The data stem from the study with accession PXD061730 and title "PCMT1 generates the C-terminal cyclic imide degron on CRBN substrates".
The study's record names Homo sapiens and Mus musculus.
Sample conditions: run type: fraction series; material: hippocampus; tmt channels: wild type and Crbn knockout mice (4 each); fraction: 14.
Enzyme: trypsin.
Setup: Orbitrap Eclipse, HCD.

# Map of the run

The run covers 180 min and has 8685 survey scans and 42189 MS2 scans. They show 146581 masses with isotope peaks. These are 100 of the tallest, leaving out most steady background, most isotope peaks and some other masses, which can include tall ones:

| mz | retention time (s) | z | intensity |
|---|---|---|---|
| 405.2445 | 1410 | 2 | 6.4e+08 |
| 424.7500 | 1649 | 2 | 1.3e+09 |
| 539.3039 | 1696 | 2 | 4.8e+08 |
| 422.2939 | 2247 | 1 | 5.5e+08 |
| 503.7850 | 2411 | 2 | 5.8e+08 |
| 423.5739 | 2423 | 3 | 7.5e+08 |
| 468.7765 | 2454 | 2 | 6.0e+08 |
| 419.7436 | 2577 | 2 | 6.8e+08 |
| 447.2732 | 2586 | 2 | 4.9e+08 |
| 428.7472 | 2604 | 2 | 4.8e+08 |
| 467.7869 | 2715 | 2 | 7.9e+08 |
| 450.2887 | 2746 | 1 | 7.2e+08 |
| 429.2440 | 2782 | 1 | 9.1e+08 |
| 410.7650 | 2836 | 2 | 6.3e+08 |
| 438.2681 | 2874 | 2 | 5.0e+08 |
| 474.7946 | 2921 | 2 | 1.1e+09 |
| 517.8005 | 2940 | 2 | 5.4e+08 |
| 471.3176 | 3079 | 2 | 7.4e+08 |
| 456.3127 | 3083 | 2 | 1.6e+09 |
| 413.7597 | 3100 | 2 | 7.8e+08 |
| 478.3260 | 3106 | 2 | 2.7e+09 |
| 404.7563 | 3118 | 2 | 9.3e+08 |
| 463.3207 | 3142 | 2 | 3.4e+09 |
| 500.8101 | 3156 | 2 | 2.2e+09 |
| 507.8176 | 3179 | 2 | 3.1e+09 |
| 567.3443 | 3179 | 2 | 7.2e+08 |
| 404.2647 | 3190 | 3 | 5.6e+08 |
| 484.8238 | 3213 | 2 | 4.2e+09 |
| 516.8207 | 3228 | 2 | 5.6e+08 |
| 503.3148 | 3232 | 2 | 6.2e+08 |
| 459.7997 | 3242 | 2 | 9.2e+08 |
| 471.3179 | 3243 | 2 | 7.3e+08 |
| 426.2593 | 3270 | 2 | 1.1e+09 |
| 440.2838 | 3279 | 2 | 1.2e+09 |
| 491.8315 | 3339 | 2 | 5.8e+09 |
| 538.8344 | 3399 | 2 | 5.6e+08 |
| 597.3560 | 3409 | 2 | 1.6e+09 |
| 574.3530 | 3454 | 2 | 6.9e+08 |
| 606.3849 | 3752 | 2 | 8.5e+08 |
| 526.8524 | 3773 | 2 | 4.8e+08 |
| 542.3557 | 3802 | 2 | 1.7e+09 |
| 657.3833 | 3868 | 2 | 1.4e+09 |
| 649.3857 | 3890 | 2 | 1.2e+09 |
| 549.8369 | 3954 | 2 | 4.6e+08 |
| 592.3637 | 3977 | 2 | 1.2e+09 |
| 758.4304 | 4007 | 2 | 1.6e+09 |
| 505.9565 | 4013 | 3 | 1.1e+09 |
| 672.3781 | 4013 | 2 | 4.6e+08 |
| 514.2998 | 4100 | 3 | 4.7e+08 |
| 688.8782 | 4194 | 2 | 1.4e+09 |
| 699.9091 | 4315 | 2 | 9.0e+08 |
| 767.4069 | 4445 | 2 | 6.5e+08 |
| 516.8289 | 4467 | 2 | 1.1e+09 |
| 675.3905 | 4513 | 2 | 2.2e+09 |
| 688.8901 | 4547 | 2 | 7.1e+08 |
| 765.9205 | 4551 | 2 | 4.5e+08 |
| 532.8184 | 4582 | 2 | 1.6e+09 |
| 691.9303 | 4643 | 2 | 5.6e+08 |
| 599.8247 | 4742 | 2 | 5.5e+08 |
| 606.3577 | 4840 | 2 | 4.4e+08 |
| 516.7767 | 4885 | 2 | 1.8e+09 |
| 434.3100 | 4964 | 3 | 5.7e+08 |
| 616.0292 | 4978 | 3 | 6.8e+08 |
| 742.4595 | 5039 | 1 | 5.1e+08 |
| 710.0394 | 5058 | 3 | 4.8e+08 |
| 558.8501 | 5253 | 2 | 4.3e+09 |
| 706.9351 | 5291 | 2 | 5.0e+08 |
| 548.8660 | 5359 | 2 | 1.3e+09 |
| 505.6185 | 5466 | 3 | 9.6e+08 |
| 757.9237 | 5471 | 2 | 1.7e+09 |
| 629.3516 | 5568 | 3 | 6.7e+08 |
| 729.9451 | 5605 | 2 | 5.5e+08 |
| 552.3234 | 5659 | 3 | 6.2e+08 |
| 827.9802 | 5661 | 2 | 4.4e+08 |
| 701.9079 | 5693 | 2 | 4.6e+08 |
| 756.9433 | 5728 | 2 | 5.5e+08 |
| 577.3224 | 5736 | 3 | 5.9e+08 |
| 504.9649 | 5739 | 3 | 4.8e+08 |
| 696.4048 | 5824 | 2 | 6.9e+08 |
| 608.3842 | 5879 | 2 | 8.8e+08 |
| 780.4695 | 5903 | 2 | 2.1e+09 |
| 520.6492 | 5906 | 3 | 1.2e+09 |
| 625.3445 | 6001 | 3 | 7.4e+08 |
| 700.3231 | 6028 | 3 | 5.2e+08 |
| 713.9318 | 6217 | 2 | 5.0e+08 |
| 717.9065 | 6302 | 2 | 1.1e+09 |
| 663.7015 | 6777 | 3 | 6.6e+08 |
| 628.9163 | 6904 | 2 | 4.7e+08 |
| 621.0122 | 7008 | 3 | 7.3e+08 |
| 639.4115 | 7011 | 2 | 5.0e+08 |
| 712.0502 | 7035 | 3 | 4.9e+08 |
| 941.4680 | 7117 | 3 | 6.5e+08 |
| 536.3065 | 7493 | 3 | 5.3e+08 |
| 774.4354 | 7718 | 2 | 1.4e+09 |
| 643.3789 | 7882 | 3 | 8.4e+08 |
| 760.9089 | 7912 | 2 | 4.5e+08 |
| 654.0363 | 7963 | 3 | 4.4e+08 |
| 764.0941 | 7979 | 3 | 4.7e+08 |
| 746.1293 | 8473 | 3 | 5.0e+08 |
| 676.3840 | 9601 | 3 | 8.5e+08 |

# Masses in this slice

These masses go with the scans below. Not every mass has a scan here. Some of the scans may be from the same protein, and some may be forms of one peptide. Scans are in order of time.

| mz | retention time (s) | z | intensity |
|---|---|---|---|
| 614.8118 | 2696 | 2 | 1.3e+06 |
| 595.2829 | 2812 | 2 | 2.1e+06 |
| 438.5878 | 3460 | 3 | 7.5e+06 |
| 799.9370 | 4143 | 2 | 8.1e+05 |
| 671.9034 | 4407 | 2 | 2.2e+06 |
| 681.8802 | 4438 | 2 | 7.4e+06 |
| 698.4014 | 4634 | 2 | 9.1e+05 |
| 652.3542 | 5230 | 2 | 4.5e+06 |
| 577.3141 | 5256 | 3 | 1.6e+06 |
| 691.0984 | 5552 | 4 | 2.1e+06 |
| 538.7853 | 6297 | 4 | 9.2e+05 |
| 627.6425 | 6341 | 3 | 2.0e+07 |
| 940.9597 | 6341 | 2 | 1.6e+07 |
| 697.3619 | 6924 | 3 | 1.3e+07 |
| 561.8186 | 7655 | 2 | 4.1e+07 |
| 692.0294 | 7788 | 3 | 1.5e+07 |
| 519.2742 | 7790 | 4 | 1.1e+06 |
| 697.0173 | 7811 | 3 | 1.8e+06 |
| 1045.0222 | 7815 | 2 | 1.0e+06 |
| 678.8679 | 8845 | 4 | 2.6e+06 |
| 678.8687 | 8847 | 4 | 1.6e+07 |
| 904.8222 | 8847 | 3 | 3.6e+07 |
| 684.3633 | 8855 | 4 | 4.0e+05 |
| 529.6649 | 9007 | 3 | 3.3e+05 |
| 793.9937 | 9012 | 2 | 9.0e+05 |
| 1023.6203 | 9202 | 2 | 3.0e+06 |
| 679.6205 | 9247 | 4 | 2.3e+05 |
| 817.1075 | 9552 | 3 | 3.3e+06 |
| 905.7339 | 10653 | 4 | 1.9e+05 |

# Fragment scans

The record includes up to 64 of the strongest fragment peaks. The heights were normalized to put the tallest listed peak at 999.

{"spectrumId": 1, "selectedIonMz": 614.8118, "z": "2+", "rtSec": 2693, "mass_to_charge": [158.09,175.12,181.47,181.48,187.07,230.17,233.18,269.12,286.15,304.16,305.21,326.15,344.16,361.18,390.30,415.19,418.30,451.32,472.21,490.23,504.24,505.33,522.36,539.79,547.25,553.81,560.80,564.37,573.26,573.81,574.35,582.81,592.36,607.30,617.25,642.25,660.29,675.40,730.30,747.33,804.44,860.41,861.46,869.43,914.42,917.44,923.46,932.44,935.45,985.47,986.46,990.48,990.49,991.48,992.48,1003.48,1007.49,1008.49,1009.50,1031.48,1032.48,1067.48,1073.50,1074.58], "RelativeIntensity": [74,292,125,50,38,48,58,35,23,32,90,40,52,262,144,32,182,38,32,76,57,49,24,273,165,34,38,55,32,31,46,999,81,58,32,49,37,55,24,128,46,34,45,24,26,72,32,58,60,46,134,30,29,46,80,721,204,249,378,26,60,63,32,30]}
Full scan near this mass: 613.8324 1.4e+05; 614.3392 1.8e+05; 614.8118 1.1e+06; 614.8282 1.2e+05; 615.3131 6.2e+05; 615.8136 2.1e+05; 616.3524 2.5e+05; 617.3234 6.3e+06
Annotated peaks:
582.81 → p-64^2
175.12 → y(1)
361.18 → y(3)
418.30 → b(1)
390.30 → a(1)
747.33 → y(7)-64
305.21 → cleaved tag
592.36 → b(3)
490.23 → y(4)
158.09 → y(1)-17
675.40 → b(4)-64
564.37 → a(3)
344.16 → y(3)-17
505.33 → b(2)
804.44 → b(5)-64
574.35 → b(3)-18
861.46 → b(6)-64
660.29 → y(6)-64
573.26 → y(5)-64
472.21 → y(4)-18
304.16 → y(2)
286.15 → y(2)-18
Call: [+304.2071]-ISSM[+15.9949]EGER
Conf.: high
Other candidates: none close
Protein: Serine/threonine-protein kinase mTOR (Mtor, Q9JLN9)

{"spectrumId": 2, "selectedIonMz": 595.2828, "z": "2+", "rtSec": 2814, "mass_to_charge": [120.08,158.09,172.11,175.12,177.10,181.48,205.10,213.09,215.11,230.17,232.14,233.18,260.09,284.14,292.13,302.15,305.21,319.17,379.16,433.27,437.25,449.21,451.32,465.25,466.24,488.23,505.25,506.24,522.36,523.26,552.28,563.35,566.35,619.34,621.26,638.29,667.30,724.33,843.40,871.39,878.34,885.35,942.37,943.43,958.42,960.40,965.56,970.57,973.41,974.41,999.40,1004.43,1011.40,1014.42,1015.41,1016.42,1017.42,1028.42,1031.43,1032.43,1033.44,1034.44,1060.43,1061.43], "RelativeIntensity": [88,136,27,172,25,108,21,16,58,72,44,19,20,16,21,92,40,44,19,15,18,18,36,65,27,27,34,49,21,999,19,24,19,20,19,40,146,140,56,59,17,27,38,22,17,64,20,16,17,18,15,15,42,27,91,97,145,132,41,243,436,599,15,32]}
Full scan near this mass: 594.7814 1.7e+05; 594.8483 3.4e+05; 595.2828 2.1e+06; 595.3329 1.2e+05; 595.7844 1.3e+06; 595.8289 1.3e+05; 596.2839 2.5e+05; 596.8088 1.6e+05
Annotated peaks:
523.26 → y(5)
175.12 → y(1)
667.30 → b(3)
724.33 → b(4)
158.09 → y(1)-17
302.15 → y(3)-17
120.08 → imm. F
465.25 → b(1)
871.39 → b(5)
215.11 → y(2)-17
843.40 → a(5)
506.24 → y(5)-17
319.17 → y(3)
232.14 → y(2)
305.21 → cleaved tag
638.29 → y(6)
505.25 → y(5)-18
466.24 → y(4)
177.10 → internal GF-28
205.10 → internal GF
292.13 → internal GFS
260.09 → internal SDG
621.26 → y(6)-17
552.28 → b(2)
437.25 → a(1)
449.21 → y(4)-17
958.42 → b(6)
Call: [+304.2071]-C[+57.0215]SDGFSGR
Conf.: high
Other candidates: none close
Protein: Kalirin (Kalrn, A2CG49)

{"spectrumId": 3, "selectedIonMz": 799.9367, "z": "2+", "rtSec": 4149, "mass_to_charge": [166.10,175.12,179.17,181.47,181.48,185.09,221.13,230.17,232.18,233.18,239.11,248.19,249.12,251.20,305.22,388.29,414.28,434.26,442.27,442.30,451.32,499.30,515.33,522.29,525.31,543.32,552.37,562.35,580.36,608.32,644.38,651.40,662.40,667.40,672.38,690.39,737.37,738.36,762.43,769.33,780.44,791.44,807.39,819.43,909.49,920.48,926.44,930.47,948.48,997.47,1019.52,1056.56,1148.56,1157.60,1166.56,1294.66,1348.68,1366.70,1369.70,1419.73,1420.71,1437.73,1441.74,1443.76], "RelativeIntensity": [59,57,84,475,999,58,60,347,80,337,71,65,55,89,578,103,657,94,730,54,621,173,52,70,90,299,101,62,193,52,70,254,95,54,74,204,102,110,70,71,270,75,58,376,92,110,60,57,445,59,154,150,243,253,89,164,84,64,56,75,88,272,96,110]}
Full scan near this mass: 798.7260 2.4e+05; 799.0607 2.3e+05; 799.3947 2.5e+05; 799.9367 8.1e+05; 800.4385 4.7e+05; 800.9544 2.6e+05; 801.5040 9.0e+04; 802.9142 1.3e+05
Annotated peaks:
442.27 → b(1)
414.28 → a(1)
451.32 → y(1)
305.22 → cleaved tag
948.48 → b(5)
819.43 → b(4)
543.32 → b(2)
780.44 → y(4)
651.40 → y(3)
1157.60 → y(7)
1148.56 → b(7)
690.39 → b(3)
580.36 → y(2)
1019.52 → b(6)
1056.56 → y(6)
920.48 → a(5)
662.40 → a(3)
909.49 → y(5)
525.31 → b(2)-18
791.44 → a(4)
672.38 → b(3)-18
762.43 → y(4)-18
562.35 → y(2)-18
221.13 → internal TF-28
930.47 → b(5)-18
249.12 → internal TF
515.33 → a(2)
Call: [+304.2071]-HTFEEAEK[+304.2071]
Conf.: high
Other candidates: none close
Protein: Serine/threonine-protein kinase mTOR (Mtor, Q9JLN9)

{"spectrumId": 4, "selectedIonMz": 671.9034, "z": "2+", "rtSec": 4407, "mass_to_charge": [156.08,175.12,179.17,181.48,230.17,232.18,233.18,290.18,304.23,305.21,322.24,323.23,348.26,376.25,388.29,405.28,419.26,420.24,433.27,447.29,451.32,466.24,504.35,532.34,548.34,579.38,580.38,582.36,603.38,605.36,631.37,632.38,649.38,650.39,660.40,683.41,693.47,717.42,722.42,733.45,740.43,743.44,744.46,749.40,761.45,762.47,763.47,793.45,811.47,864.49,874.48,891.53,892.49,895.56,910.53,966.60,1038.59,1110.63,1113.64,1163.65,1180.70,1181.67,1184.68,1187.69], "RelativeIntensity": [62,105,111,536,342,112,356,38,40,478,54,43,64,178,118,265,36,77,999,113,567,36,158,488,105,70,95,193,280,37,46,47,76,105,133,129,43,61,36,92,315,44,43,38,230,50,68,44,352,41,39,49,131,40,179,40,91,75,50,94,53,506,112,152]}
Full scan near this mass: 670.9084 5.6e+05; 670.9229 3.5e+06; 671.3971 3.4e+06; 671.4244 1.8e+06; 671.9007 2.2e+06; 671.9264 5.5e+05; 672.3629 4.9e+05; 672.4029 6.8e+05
Annotated peaks:
433.27 → b(1)
451.32 → y(1)
532.34 → b(2)
305.21 → cleaved tag
811.47 → y(5)
740.43 → y(4)
603.38 → b(3)
405.28 → a(1)
761.45 → b(5)
582.36 → y(2)
910.53 → y(6)
504.35 → a(2)
660.40 → b(4)
892.49 → b(6)
683.41 → y(3)
733.45 → a(5)
743.44 → b(5)-18
793.45 → y(5)-18
864.49 → a(6)
874.48 → b(6)-18
722.42 → y(4)-18
Call: [+304.2071]-QVAGTMK[+304.2071]
Conf.: high
Other candidates: none close
Protein: ATP synthase F(1) complex subunit alpha, mitochondrial (Atp5f1a, Q03265)

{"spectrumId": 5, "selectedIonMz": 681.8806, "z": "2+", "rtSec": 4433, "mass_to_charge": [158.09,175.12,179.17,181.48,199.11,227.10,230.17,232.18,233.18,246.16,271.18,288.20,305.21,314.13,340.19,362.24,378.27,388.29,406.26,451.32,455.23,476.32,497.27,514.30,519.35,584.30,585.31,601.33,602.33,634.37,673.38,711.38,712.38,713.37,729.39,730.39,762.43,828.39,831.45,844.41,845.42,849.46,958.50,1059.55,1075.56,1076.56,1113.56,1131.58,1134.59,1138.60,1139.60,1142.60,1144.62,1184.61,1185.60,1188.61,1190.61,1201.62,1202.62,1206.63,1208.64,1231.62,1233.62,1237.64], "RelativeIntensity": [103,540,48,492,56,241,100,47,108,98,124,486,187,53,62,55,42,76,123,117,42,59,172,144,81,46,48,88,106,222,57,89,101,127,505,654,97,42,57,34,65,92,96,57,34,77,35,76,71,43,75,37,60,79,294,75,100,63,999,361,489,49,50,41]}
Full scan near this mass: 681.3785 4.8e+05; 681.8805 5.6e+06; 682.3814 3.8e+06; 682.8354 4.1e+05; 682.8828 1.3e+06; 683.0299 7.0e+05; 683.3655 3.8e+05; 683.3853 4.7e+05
Annotated peaks:
175.12 → y(1)
729.39 → y(6)
288.20 → y(2)
634.37 → b(3)
305.21 → cleaved tag
497.27 → y(4)-17
514.30 → y(4)
271.18 → y(2)-17
406.26 → b(1)
158.09 → y(1)-17
762.43 → b(4)
849.46 → b(5)
711.38 → y(6)-18
601.33 → y(5)
519.35 → b(2)
340.19 → internal PEL
831.45 → b(5)-18
314.13 → internal SPE
584.30 → y(5)-17
378.27 → a(1)
844.41 → y(7)
1075.56 → b(7)
Call: [+304.2071]-TLDQSPELR
Conf.: high
Other candidates: none close
Protein: Serine/threonine-protein kinase mTOR (Mtor, Q9JLN9)

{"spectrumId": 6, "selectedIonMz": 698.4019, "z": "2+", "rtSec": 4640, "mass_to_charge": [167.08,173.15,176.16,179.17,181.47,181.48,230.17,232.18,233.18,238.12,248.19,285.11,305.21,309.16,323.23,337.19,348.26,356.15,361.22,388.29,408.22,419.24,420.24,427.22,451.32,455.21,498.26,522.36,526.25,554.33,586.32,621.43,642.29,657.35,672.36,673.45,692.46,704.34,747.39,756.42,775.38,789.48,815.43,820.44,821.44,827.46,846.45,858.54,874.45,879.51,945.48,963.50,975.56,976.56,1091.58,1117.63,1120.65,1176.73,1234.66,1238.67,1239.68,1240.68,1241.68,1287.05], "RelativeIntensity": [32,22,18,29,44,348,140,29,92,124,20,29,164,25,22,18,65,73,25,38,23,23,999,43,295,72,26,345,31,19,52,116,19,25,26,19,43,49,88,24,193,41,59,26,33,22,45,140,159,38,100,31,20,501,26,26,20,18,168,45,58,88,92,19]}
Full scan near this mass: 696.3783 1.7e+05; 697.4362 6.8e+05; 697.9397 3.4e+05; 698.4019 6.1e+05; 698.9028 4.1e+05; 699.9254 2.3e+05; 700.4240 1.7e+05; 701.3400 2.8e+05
Annotated peaks:
420.24 → b(1)
976.56 → y(6)
522.36 → y(2)
451.32 → y(1)
305.21 → cleaved tag
874.45 → b(5)
945.48 → b(6)
455.21 → internal PDLE
846.45 → a(5)
879.51 → y(5)
526.25 → internal PDLEA
Call: [+304.2071]-DPDLEAK[+304.2071]
Conf.: medium
Other candidates: none close
Protein: Probable ATP-dependent RNA helicase DDX49 (Ddx49, Q4FZF3), if the peptide is right

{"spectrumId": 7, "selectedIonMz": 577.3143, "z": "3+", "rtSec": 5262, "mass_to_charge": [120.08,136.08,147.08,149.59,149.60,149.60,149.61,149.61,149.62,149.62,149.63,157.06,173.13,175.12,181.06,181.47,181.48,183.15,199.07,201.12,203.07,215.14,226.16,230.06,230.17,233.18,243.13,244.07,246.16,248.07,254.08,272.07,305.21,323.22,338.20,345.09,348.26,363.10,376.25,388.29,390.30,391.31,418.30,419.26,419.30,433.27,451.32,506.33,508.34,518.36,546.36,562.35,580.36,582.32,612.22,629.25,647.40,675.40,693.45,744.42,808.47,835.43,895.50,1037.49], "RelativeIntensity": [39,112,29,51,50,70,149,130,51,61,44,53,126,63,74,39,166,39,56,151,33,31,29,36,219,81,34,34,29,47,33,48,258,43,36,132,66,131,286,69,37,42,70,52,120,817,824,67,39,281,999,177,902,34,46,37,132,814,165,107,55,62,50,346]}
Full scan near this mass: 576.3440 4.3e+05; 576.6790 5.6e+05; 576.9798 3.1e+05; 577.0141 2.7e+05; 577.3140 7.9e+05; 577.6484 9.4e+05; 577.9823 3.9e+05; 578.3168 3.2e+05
Annotated peaks:
546.36 → b(3)
580.36 → y(2)
451.32 → y(1)
433.27 → b(2)
675.40 → b(4)
1037.49 → b(7)
376.25 → b(1)
518.36 → a(3)
305.21 → cleaved tag
562.35 → y(2)-18
693.45 → y(3)
647.40 → a(4)
345.09 → internal C[+57.0215]SD-18
363.10 → internal C[+57.0215]SD
348.26 → a(1)
835.43 → b(5)
808.47 → y(4)
895.50 → y(5)
248.07 → internal C[+57.0215]S
230.06 → internal C[+57.0215]S-18
243.13 → internal LE
203.07 → internal SD
215.14 → internal LE-28
226.16 → y(1)^2
Call: [+304.2071]-AGLEC[+57.0215]SDIEK[+304.2071]
Conf.: high
Other candidates: none close
Protein: Kalirin (Kalrn, A2CG49)

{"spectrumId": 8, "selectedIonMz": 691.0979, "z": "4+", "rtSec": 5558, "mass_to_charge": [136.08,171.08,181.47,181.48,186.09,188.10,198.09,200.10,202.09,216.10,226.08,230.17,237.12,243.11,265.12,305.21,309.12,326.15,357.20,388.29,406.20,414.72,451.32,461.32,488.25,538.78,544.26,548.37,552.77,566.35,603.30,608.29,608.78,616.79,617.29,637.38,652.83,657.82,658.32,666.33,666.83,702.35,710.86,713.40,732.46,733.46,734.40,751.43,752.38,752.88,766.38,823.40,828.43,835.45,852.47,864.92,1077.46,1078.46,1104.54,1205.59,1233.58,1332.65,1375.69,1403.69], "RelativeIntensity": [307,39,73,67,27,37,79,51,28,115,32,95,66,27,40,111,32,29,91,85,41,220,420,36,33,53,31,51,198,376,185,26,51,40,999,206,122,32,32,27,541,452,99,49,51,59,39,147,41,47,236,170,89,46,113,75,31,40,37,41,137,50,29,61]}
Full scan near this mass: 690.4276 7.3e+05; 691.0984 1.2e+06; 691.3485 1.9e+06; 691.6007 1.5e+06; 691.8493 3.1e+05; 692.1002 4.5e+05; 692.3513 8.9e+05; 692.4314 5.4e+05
Annotated peaks:
617.29 → b(7)^2
666.83 → b(8)^2
702.35 → b(9)^2
451.32 → y(1)
566.35 → y(2)
136.08 → imm. Y
766.38 → b(10)^2
414.72 → b(4)^2
637.38 → y(3)
552.77 → b(6)^2
823.40 → b(11)^2
751.43 → y(4)
1233.58 → b(7)
216.10 → internal NT
852.47 → y(5)
305.21 → cleaved tag
357.20 → b(3)^2
828.43 → b(4)
198.09 → internal NT-18
864.92 → b(12)-18^2
237.12 → internal TY-28
1403.69 → b(9)
200.10 → internal AQ
608.78 → b(7)-17^2
1332.65 → b(8)
713.40 → b(3)
835.45 → y(5)-17
1205.59 → a(7)
406.20 → b(4)-17^2
265.12 → internal TY
734.40 → y(4)-17
188.10 → internal NT-28
1104.54 → b(6)
461.32 → b(1)
488.25 → b(5)^2
658.32 → b(8)-17^2
657.82 → b(8)-18^2
544.26 → b(6)-17^2
1375.69 → a(9)
243.11 → internal QN
186.09 → internal NA
608.29 → b(7)-18^2
Call: [+304.2071]-RHDDFEEVAQNTYTNADK[+304.2071]
Conf.: high
Other candidates: none close
Protein: Kalirin (Kalrn, A2CG49)

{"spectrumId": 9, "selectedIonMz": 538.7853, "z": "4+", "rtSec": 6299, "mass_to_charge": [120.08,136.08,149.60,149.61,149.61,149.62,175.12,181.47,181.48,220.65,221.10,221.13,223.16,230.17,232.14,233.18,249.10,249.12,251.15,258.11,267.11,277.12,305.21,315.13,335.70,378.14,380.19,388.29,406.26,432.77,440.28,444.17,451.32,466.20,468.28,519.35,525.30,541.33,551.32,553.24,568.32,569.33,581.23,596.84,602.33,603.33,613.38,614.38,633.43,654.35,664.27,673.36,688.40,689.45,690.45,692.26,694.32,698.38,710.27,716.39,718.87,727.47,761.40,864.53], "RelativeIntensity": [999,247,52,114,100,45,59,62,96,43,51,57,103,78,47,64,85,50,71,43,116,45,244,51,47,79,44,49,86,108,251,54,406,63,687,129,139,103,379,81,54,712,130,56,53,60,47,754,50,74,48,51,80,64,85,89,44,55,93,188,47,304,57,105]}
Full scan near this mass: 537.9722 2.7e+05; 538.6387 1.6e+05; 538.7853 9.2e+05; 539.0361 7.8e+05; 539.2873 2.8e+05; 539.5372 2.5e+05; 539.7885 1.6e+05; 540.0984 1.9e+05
Annotated peaks:
120.08 → imm. F
614.38 → y(2)
569.33 → b(2)
468.28 → b(1)
451.32 → y(1)
551.32 → b(2)-18
727.47 → y(3)
440.28 → a(1)
136.08 → imm. Y
305.21 → cleaved tag
716.39 → b(3)
267.11 → internal EH
432.77 → y(4)^2
864.53 → y(4)
223.16 → internal HI-28
541.33 → a(2)
249.10 → internal EH-18
688.40 → a(3)
654.35 → y(8)^2
251.15 → internal HI
466.20 → internal AQEH
221.13 → internal TF-28
596.84 → y(7)^2
698.38 → b(3)-18
444.17 → internal EDAQ
315.13 → internal DAQ
249.12 → internal TF
718.87 → y(9)^2
277.12 → internal FE
380.19 → internal EHI
258.11 → internal QE
Call: [+304.2071]-YTFEDAQEHIYK[+304.2071]
Conf.: high
Other candidates: none close
Protein: Regulator of G-protein signaling 7 (Rgs7, O54829) (or a close relative)

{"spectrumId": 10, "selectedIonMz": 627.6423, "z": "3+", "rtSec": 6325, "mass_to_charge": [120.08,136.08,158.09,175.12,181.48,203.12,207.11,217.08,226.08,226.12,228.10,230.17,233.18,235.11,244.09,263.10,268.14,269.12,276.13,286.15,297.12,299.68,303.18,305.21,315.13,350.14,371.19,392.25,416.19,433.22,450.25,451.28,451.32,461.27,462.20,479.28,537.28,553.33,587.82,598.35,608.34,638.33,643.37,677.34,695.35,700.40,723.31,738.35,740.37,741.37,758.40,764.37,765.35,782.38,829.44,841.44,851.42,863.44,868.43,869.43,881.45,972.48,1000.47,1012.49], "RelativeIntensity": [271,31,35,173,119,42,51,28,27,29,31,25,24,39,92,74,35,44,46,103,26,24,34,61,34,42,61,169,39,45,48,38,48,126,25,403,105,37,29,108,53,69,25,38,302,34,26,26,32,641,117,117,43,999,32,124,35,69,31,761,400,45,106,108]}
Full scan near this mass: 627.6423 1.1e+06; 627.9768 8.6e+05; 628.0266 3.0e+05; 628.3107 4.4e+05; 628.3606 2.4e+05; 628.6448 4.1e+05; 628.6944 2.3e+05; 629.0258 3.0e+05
Annotated peaks:
782.38 → y(7)
869.43 → b(5)
741.37 → b(4)
479.28 → b(2)
881.45 → y(8)
695.35 → y(6)
120.08 → imm. F
175.12 → y(1)
392.25 → b(1)
461.27 → b(2)-18
841.44 → a(5)
764.37 → y(7)-18
1012.49 → y(9)
598.35 → a(3)
1000.47 → b(6)
537.28 → y(4)
286.15 → y(2)-17
244.09 → internal DQ
263.10 → internal FD
863.44 → y(8)-18
638.33 → y(5)
305.21 → cleaved tag
608.34 → b(3)-18
207.11 → internal SF-28
450.25 → y(3)
276.13 → internal FQ
972.48 → a(6)
433.22 → y(3)-17
765.35 → y(7)-17
350.14 → internal SFD
235.11 → internal SF
677.34 → y(6)-18
451.28 → a(2)
851.42 → b(5)-18
158.09 → y(1)-17
303.18 → y(2)
Call: [+304.2071]-SSFDQMVSGTSFQR
Conf.: high
Other candidates: none close
Protein: 2-oxoglutarate dehydrogenase-like, mitochondrial (Ogdhl, E9Q7L0)

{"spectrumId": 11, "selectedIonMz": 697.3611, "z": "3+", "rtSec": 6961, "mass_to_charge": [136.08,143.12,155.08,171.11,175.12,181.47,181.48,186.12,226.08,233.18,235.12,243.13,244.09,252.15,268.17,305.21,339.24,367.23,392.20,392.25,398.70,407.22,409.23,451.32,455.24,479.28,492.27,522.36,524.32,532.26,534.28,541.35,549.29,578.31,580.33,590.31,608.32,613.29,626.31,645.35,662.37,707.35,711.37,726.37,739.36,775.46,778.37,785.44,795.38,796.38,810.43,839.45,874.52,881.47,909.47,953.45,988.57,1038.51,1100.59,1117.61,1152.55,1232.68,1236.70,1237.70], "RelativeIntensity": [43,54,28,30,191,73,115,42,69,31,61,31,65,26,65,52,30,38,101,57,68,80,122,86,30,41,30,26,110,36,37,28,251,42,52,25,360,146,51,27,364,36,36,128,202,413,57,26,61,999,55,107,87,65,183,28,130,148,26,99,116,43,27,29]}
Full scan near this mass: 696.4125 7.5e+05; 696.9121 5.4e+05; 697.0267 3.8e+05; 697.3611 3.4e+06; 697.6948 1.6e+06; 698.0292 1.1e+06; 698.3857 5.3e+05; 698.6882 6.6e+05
Annotated peaks:
796.38 → b(5)
775.46 → y(7)-64
662.37 → y(6)-64
608.32 → b(3)
549.29 → y(5)-64
739.36 → b(4)
175.12 → y(1)
909.47 → b(6)
1038.51 → b(7)
613.29 → y(5)
988.57 → y(9)-64
726.37 → y(6)
409.23 → y(3)
1152.55 → b(8)
839.45 → y(7)
392.20 → y(3)-17
1117.61 → y(10)-64
874.52 → y(8)-64
226.08 → internal EN-18
244.09 → internal EN
881.47 → a(6)
235.12 → internal PH
392.25 → b(1)
778.37 → b(5)-18
143.12 → internal GI-28
305.21 → cleaved tag
580.33 → a(3)
479.28 → b(2)
711.37 → a(4)
243.13 → internal IE
171.11 → internal GI
492.27 → y(4)-64
590.31 → b(3)-18
Call: [+304.2071]-SSEMGIENVILGM[+15.9949]PHR
Conf.: high
Other candidates: none close
Protein: 2-oxoglutarate dehydrogenase-like, mitochondrial (Ogdhl, E9Q7L0)

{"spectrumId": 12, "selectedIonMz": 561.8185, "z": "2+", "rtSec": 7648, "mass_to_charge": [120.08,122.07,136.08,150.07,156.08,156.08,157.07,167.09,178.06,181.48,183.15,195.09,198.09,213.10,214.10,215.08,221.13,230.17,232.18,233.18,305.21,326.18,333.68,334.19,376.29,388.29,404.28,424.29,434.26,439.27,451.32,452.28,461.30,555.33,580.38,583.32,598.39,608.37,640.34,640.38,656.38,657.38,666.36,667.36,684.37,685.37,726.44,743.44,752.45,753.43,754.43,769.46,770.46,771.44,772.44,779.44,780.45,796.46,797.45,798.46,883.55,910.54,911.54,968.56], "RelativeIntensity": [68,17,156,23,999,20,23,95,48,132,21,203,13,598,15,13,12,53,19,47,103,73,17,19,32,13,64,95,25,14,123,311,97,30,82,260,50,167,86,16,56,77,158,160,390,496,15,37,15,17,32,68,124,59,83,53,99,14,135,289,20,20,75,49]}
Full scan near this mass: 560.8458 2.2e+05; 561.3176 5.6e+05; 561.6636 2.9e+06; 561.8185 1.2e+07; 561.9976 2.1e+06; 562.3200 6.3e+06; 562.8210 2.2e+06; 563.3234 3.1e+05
Annotated peaks:
156.08 → y(1)
213.10 → y(2)
684.37 → b(3)
452.28 → b(1)
583.32 → b(2)
195.09 → y(2)-18
666.36 → b(3)-18
797.45 → b(4)
305.21 → cleaved tag
424.29 → a(1)
326.18 → y(3)
120.08 → imm. F
769.46 → a(4)
656.38 → a(3)
779.44 → b(4)-18
555.33 → a(2)
910.54 → b(5)
439.27 → y(4)
Call: [+304.2071]-FMTLLGH
Conf.: high
Other candidates: none close
Protein: 2-oxoglutarate dehydrogenase-like, mitochondrial (Ogdhl, E9Q7L0)

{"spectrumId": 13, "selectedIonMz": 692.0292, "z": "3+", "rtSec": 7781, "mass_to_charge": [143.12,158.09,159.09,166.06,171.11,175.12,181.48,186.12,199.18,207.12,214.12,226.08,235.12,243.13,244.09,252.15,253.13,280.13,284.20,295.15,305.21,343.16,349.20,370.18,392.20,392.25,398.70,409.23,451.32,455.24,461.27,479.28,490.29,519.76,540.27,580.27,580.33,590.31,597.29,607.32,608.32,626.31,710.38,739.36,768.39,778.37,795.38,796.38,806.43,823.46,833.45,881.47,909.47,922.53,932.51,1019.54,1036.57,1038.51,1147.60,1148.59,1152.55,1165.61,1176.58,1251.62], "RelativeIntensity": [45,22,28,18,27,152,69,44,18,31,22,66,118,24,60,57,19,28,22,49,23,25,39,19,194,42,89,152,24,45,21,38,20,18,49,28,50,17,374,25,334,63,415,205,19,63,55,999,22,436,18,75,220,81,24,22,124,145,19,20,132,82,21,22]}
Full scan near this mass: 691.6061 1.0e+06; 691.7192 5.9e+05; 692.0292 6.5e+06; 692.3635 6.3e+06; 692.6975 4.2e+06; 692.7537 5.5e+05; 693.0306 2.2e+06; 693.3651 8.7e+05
Compared with scan 11, the neutral mass is about 16.00 Da lighter. The peaks in common include that scan's b(3), b(4), b(5), b(6), b(7), b(8), y(1) and y(3). Shifted by that mass: scan 11's y(5) to 597.29, y(6) to 710.38, y(7) to 823.46.
Annotated peaks:
796.38 → b(5)
823.46 → y(7)
710.38 → y(6)
597.29 → y(5)
608.32 → b(3)
909.47 → b(6)
739.36 → b(4)
392.20 → y(3)-17
175.12 → y(1)
409.23 → y(3)
1038.51 → b(7)
1152.55 → b(8)
1036.57 → y(9)
235.12 → internal PH
1165.61 → y(10)
922.53 → y(8)
881.47 → a(6)
226.08 → internal EN-18
778.37 → b(5)-18
244.09 → internal EN
580.33 → a(3)
295.15 → y(2)-17
540.27 → y(4)
143.12 → internal GI-28
186.12 → internal NV-28
392.25 → b(1)
479.28 → b(2)
207.12 → internal PH-28
580.27 → y(5)-17
171.11 → internal GI
343.16 → internal ENV
243.13 → internal IE
305.21 → cleaved tag
214.12 → internal NV
806.43 → y(7)-17
284.20 → internal ILG
158.09 → y(1)-17
1251.62 → b(9)
1019.54 → y(9)-17
461.27 → b(2)-18
1148.59 → y(10)-17
768.39 → a(5)
1147.60 → y(10)-18
590.31 → b(3)-18
Call: [+304.2071]-SSEMGIENVILGMPHR
Conf.: high
Other candidates: none close
Protein: 2-oxoglutarate dehydrogenase-like, mitochondrial (Ogdhl, E9Q7L0)

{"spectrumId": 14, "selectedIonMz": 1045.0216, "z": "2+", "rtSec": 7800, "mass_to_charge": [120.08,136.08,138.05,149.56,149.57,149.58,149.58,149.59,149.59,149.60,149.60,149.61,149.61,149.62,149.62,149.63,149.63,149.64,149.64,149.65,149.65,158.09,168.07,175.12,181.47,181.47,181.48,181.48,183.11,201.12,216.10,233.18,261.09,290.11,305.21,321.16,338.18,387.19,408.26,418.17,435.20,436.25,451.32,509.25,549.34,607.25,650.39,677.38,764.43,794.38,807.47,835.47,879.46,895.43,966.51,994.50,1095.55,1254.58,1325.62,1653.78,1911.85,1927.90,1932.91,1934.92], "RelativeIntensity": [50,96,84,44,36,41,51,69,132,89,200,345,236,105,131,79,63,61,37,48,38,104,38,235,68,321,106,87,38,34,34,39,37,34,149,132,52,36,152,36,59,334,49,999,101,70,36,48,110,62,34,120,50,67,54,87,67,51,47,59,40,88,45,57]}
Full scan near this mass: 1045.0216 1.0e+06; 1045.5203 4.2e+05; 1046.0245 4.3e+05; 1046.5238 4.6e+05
Annotated peaks:
509.25 → y(4)
436.25 → b(1)
175.12 → y(1)
408.26 → a(1)
305.21 → cleaved tag
321.16 → y(2)-17
835.47 → b(5)
764.43 → b(4)
158.09 → y(1)-17
549.34 → b(2)
136.08 → imm. Y
994.50 → y(9)
607.25 → y(5)-17
895.43 → y(8)
1095.55 → b(7)
794.38 → y(7)
435.20 → y(3)-17
1653.78 → y(15)
966.51 → b(6)
338.18 → y(2)
1254.58 → y(11)
1325.62 → y(12)
183.11 → internal VT-18
261.09 → internal ME
650.39 → b(3)
387.19 → internal EVTG
418.17 → internal TNAM
201.12 → internal VT
807.47 → a(5)
216.10 → internal TN
Call: [+304.2071]-MLTNAMEVTGLDGNYR
Conf.: high
Other candidates: none close
Protein: Serine/threonine-protein kinase mTOR (Mtor, Q9JLN9)

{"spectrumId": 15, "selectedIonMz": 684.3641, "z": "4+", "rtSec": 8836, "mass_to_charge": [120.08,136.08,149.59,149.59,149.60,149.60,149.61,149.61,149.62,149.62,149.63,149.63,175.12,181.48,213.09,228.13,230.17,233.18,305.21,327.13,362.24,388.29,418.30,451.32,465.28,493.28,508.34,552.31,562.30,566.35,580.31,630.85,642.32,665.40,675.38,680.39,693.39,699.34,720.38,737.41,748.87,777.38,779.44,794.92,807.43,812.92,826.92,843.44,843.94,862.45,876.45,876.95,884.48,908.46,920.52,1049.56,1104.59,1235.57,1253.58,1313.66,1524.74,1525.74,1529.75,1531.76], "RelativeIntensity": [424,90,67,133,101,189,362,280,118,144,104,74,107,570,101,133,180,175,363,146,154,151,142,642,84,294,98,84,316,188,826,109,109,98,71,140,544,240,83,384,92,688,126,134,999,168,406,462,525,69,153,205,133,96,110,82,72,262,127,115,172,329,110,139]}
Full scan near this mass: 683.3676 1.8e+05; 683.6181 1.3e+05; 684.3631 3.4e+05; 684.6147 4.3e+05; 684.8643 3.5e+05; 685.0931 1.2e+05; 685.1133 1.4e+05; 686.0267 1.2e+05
Annotated peaks: no ion series assigned
Call: unknown

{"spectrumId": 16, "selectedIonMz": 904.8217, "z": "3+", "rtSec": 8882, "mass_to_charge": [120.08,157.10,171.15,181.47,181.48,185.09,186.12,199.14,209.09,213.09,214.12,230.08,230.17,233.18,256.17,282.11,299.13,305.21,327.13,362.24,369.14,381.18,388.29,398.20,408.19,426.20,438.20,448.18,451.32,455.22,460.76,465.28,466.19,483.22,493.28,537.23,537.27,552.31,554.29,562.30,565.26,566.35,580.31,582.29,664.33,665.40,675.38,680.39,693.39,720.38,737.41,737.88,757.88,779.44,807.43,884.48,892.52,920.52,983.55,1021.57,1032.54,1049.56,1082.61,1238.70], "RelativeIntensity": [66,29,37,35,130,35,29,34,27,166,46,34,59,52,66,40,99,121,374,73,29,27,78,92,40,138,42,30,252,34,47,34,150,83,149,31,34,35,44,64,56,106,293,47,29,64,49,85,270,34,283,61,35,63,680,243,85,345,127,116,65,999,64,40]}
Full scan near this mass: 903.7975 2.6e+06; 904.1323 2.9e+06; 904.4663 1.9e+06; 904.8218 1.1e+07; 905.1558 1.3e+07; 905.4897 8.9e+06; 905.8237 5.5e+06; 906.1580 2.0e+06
Annotated peaks:
1049.56 → b(7)
807.43 → b(5)
327.13 → internal PDN
920.52 → b(6)
580.31 → b(3)
737.41 → y(4)
693.39 → b(4)
451.32 → y(1)
884.48 → y(5)
213.09 → internal PD
493.28 → b(2)
426.20 → internal PDNV
983.55 → y(6)
305.21 → cleaved tag
1021.57 → a(7)
566.35 → y(2)
892.52 → a(6)
680.39 → y(3)
483.22 → internal PDNVG
362.24 → b(1)
256.17 → internal VGV
120.08 → imm. F
1032.54 → b(7)-17
665.40 → a(4)
562.30 → b(3)-18
1082.61 → y(7)
779.44 → a(5)
675.38 → b(4)-18
582.29 → internal PDNVGV
214.12 → internal NV
1238.70 → y(9)
171.15 → internal VV-28
185.09 → internal PD-28
552.31 → a(3)
720.38 → y(4)-17
465.28 → a(2)
230.08 → internal DN
199.14 → internal VV
186.12 → internal NV-28
157.10 → internal VG
Call: [+304.2071]-GMSLNLEPDNVGVVVFGNDK[+304.2071]
Conf.: high
Other candidates: none close
Protein: ATP synthase F(1) complex subunit alpha, mitochondrial (Atp5f1a, Q03265)

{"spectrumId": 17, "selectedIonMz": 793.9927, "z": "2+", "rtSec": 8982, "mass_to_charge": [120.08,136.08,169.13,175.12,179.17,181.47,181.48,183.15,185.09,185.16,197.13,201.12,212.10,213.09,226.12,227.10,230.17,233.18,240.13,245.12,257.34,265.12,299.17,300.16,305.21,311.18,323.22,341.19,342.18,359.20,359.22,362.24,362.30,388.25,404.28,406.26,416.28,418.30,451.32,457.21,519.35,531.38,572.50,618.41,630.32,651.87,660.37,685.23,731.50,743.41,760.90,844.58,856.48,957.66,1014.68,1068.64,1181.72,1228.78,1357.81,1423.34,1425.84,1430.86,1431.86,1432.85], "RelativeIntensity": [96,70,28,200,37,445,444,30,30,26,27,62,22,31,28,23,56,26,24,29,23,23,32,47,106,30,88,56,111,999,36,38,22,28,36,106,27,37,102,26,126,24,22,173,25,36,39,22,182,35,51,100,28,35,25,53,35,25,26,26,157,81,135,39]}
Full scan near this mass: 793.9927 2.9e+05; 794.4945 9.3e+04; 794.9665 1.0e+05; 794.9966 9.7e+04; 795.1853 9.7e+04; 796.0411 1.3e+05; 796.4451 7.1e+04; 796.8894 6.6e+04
Annotated peaks:
359.20 → y(3)
175.12 → y(1)
731.50 → b(4)
618.41 → b(3)
519.35 → b(2)
342.18 → y(3)-17
305.21 → cleaved tag
406.26 → b(1)
844.58 → b(5)
341.19 → y(3)-18
1068.64 → y(10)
743.41 → y(7)
1181.72 → y(11)
957.66 → b(6)
213.09 → internal DP
185.09 → internal PS
245.12 → y(2)-17
856.48 → y(8)
457.21 → y(4)-17
1228.78 → b(9)
630.32 → y(6)
1014.68 → b(7)
Call: [+304.2071]-TLVLLLGVDPSR
Conf.: high
Other candidates: none close
Protein: Serine/threonine-protein kinase mTOR (Mtor, Q9JLN9)

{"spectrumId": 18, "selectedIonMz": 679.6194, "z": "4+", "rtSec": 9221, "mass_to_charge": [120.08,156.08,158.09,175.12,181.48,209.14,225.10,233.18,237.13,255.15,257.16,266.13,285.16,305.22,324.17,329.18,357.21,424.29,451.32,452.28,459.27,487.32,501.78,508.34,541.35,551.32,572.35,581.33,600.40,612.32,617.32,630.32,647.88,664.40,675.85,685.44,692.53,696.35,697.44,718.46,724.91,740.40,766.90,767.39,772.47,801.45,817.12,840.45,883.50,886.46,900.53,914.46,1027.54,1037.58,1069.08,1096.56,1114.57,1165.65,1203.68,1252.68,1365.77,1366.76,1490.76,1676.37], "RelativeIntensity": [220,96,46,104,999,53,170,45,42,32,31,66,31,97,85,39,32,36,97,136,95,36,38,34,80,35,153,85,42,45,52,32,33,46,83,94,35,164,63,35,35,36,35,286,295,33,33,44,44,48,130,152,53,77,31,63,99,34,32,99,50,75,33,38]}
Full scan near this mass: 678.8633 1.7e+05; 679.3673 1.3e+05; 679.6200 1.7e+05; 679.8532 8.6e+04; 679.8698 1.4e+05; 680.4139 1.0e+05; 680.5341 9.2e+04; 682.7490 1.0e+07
Annotated peaks:
772.47 → y(7)
767.39 → b(4)
120.08 → imm. F
225.10 → internal SH
696.35 → b(3)
572.35 → y(5)
914.46 → b(5)
452.28 → b(1)
900.53 → y(8)
175.12 → y(1)
1252.68 → y(11)
1114.57 → b(7)
305.22 → cleaved tag
459.27 → y(4)
685.44 → y(6)
324.17 → internal SHV
581.33 → b(2)
675.85 → b(9)^2
1037.58 → y(9)
1366.76 → y(12) M+1
266.13 → internal QH
1096.56 → b(7)-18
209.14 → internal HV-28
1027.54 → b(6)
617.32 → b(8)-18^2
1365.77 → y(12)
886.46 → a(5)
158.09 → y(1)-17
883.50 → y(8)-17
237.13 → internal HV
329.18 → internal ISQ
424.29 → a(1)
766.90 → b(11)-18^2
1165.65 → y(10)
801.45 → y(14)^2
285.16 → internal LGN
Call: [+304.2071]-FEN[+0.9840]AFLSHVISQHQSLLGNIR
Conf.: high
Other candidates: none close
Protein: ATP synthase F(1) complex subunit alpha, mitochondrial (Atp5f1a, Q03265)

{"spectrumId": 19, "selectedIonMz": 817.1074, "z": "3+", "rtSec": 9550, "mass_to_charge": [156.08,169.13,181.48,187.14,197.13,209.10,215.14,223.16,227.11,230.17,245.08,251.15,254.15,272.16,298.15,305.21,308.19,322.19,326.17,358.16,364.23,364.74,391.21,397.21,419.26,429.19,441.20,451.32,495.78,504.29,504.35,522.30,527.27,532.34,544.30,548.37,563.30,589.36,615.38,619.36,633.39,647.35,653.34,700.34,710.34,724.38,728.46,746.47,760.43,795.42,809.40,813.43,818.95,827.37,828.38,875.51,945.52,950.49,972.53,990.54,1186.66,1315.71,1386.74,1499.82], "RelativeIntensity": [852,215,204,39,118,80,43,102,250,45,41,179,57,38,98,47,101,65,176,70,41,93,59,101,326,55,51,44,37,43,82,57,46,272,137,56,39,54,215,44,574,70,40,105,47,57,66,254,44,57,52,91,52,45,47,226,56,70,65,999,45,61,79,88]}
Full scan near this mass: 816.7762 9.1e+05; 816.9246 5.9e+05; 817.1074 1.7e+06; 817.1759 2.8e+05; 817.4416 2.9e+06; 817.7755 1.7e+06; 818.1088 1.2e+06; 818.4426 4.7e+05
Annotated peaks:
990.54 → b(6)
156.08 → y(1)
633.39 → b(3)
419.26 → b(1)
532.34 → b(2)
746.47 → b(4)
227.11 → y(2)
875.51 → b(5)
169.13 → internal PV-28
615.38 → b(3)-18
251.15 → internal LH
326.17 → internal PVE
197.13 → internal PV
700.34 → y(7)
223.16 → internal LH-28
397.21 → internal PVEA
298.15 → y(3)
813.43 → y(8)
1499.82 → b(11)
504.35 → a(2)
209.10 → y(2)-18
1386.74 → b(10)
950.49 → y(9)
647.35 → internal PVEALH
358.16 → internal IED
728.46 → b(4)-18
322.19 → internal ALH
972.53 → b(6)-18
1315.71 → b(9)
254.15 → internal LGT-18
795.42 → y(8)-18
945.52 → b(15)-18^2
429.19 → y(4)
818.95 → b(12)^2
441.20 → internal EDPV
305.21 → cleaved tag
1186.66 → b(8)
215.14 → internal LT
245.08 → internal ED
364.23 → internal LHL
187.14 → internal LT-28
272.16 → internal LGT
Call: [+304.2071]-NLTIEDPVEALHLGTLMAAH
Conf.: high
Other candidates: none close
Protein: Regulator of G-protein signaling 7 (Rgs7, O54829)

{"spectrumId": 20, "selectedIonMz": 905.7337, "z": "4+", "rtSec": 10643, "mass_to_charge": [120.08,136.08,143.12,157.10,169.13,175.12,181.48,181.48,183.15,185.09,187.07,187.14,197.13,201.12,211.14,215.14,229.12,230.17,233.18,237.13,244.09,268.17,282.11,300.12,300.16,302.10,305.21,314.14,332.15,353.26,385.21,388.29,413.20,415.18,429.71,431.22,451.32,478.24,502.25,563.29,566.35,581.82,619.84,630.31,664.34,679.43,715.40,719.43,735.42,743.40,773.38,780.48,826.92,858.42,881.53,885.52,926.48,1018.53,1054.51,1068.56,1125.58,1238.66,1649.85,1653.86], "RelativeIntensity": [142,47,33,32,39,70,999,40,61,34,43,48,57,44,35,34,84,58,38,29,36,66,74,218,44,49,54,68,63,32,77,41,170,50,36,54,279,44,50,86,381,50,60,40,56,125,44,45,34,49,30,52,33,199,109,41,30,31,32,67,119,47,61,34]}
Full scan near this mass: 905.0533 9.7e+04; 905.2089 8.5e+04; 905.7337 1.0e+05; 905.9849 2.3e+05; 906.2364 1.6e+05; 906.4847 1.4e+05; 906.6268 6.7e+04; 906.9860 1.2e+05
Annotated peaks:
566.35 → y(2)
451.32 → y(1)
300.12 → internal PSD
858.42 → b(8)
413.20 → b(4)-18
120.08 → imm. F
679.43 → y(3)
1125.58 → b(11)
881.53 → y(5)
563.29 → b(11)^2
229.12 → internal LD
282.11 → internal PSD-18
314.14 → b(3)-18
1068.56 → b(10)
268.17 → internal PLG
332.15 → b(3)
183.15 → internal PL-28
619.84 → b(12)^2
197.13 → internal VP
305.21 → cleaved tag
431.22 → b(4)
780.48 → y(4)
502.25 → b(5)
415.18 → internal LDAD
302.10 → internal DAD
743.40 → b(7)
187.14 → internal IT-28
1238.66 → b(12)
300.16 → internal LDA
201.12 → internal LD-28
478.24 → b(9)^2
715.40 → a(7)
187.07 → internal DA
630.31 → b(6)
169.13 → internal VP-28
429.71 → b(8)^2
211.14 → internal PL
185.09 → internal PS
215.14 → internal IT
826.92 → b(16)^2
157.10 → internal PS-28
237.13 → internal HV
Call: GHHVAQLDPLGILDADLDSFVPSDLITTIDK[+304.2071]
Conf.: high
Other candidates: none close
Protein: 2-oxoglutarate dehydrogenase-like, mitochondrial (Ogdhl, E9Q7L0)

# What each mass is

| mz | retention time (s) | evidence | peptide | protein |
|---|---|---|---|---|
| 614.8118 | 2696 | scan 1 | [+304.2071]-ISSM[+15.9949]EGER | Mtor |
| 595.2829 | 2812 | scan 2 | [+304.2071]-C[+57.0215]SDGFSGR | Kalrn |
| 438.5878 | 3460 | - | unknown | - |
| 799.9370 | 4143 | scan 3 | [+304.2071]-HTFEEAEK[+304.2071] | Mtor |
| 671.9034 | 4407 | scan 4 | [+304.2071]-QVAGTMK[+304.2071] | Atp5f1a |
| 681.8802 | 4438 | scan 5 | [+304.2071]-TLDQSPELR | Mtor |
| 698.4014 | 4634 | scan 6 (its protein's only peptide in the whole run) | [+304.2071]-DPDLEAK[+304.2071] (uncertain) | Ddx49, if the peptide is right (rests on one peptide) |
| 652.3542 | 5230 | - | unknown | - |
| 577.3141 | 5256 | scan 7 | [+304.2071]-AGLEC[+57.0215]SDIEK[+304.2071] | Kalrn |
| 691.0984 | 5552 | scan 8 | [+304.2071]-RHDDFEEVAQNTYTNADK[+304.2071] | Kalrn |
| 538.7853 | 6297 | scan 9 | [+304.2071]-YTFEDAQEHIYK[+304.2071] | Rgs7 (or a close relative) |
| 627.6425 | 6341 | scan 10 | [+304.2071]-SSFDQMVSGTSFQR | Ogdhl |
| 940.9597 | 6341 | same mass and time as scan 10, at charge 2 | [+304.2071]-SSFDQMVSGTSFQR | Ogdhl |
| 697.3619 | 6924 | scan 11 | [+304.2071]-SSEMGIENVILGM[+15.9949]PHR | Ogdhl |
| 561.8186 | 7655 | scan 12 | [+304.2071]-FMTLLGH | Ogdhl |
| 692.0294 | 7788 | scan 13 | [+304.2071]-SSEMGIENVILGMPHR | Ogdhl |
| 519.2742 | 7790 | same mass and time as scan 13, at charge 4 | [+304.2071]-SSEMGIENVILGMPHR | Ogdhl |
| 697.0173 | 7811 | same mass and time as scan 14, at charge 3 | [+304.2071]-MLTNAMEVTGLDGNYR | Mtor |
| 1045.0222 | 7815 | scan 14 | [+304.2071]-MLTNAMEVTGLDGNYR | Mtor |
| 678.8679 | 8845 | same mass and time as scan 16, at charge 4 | [+304.2071]-GMSLNLEPDNVGVVVFGNDK[+304.2071] | Atp5f1a |
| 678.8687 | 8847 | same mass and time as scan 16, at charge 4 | [+304.2071]-GMSLNLEPDNVGVVVFGNDK[+304.2071] | Atp5f1a |
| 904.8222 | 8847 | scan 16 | [+304.2071]-GMSLNLEPDNVGVVVFGNDK[+304.2071] | Atp5f1a |
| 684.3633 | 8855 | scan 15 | unknown | - |
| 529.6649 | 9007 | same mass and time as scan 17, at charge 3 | [+304.2071]-TLVLLLGVDPSR | Mtor |
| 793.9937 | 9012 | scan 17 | [+304.2071]-TLVLLLGVDPSR | Mtor |
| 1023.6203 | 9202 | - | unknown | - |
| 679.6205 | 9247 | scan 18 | [+304.2071]-FEN[+0.9840]AFLSHVISQHQSLLGNIR | Atp5f1a |
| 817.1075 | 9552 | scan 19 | [+304.2071]-NLTIEDPVEALHLGTLMAAH | Rgs7 |
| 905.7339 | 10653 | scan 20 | GHHVAQLDPLGILDADLDSFVPSDLITTIDK[+304.2071] | Ogdhl |

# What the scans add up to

- Scans 1, 3, 5, 14 and 17: 5 peptides of Serine/threonine-protein kinase mTOR (Mtor, Q9JLN9). These scans cover residues 236-243, 274-281, 1162-1170, 1672-1683 and 2382-2397 of its 2549 residues.
- Scans 2, 7 and 8: 3 peptides of Kalirin (Kalrn, A2CG49). These scans cover residues 240-247, 561-578 and 2051-2060 of its 2964 residues.
- Scans 4, 16 and 18: 3 peptides of ATP synthase F(1) complex subunit alpha, mitochondrial (Atp5f1a, Q03265). These scans cover residues 104-123, 428-434 and 507-527 of its 553 residues.
- Scans 9 and 19: 2 peptides of Regulator of G-protein signaling 7 (Rgs7, O54829). These scans cover residues 69-88 and 417-428 of its 469 residues. 1 of the peptides could also come from a close relative.
- Scans 10, 11, 12, 13 and 20: 4 peptides of 2-oxoglutarate dehydrogenase-like, mitochondrial (Ogdhl, E9Q7L0). These scans cover residues 128-158, 303-318, 875-888 and 978-984 of its 1029 residues.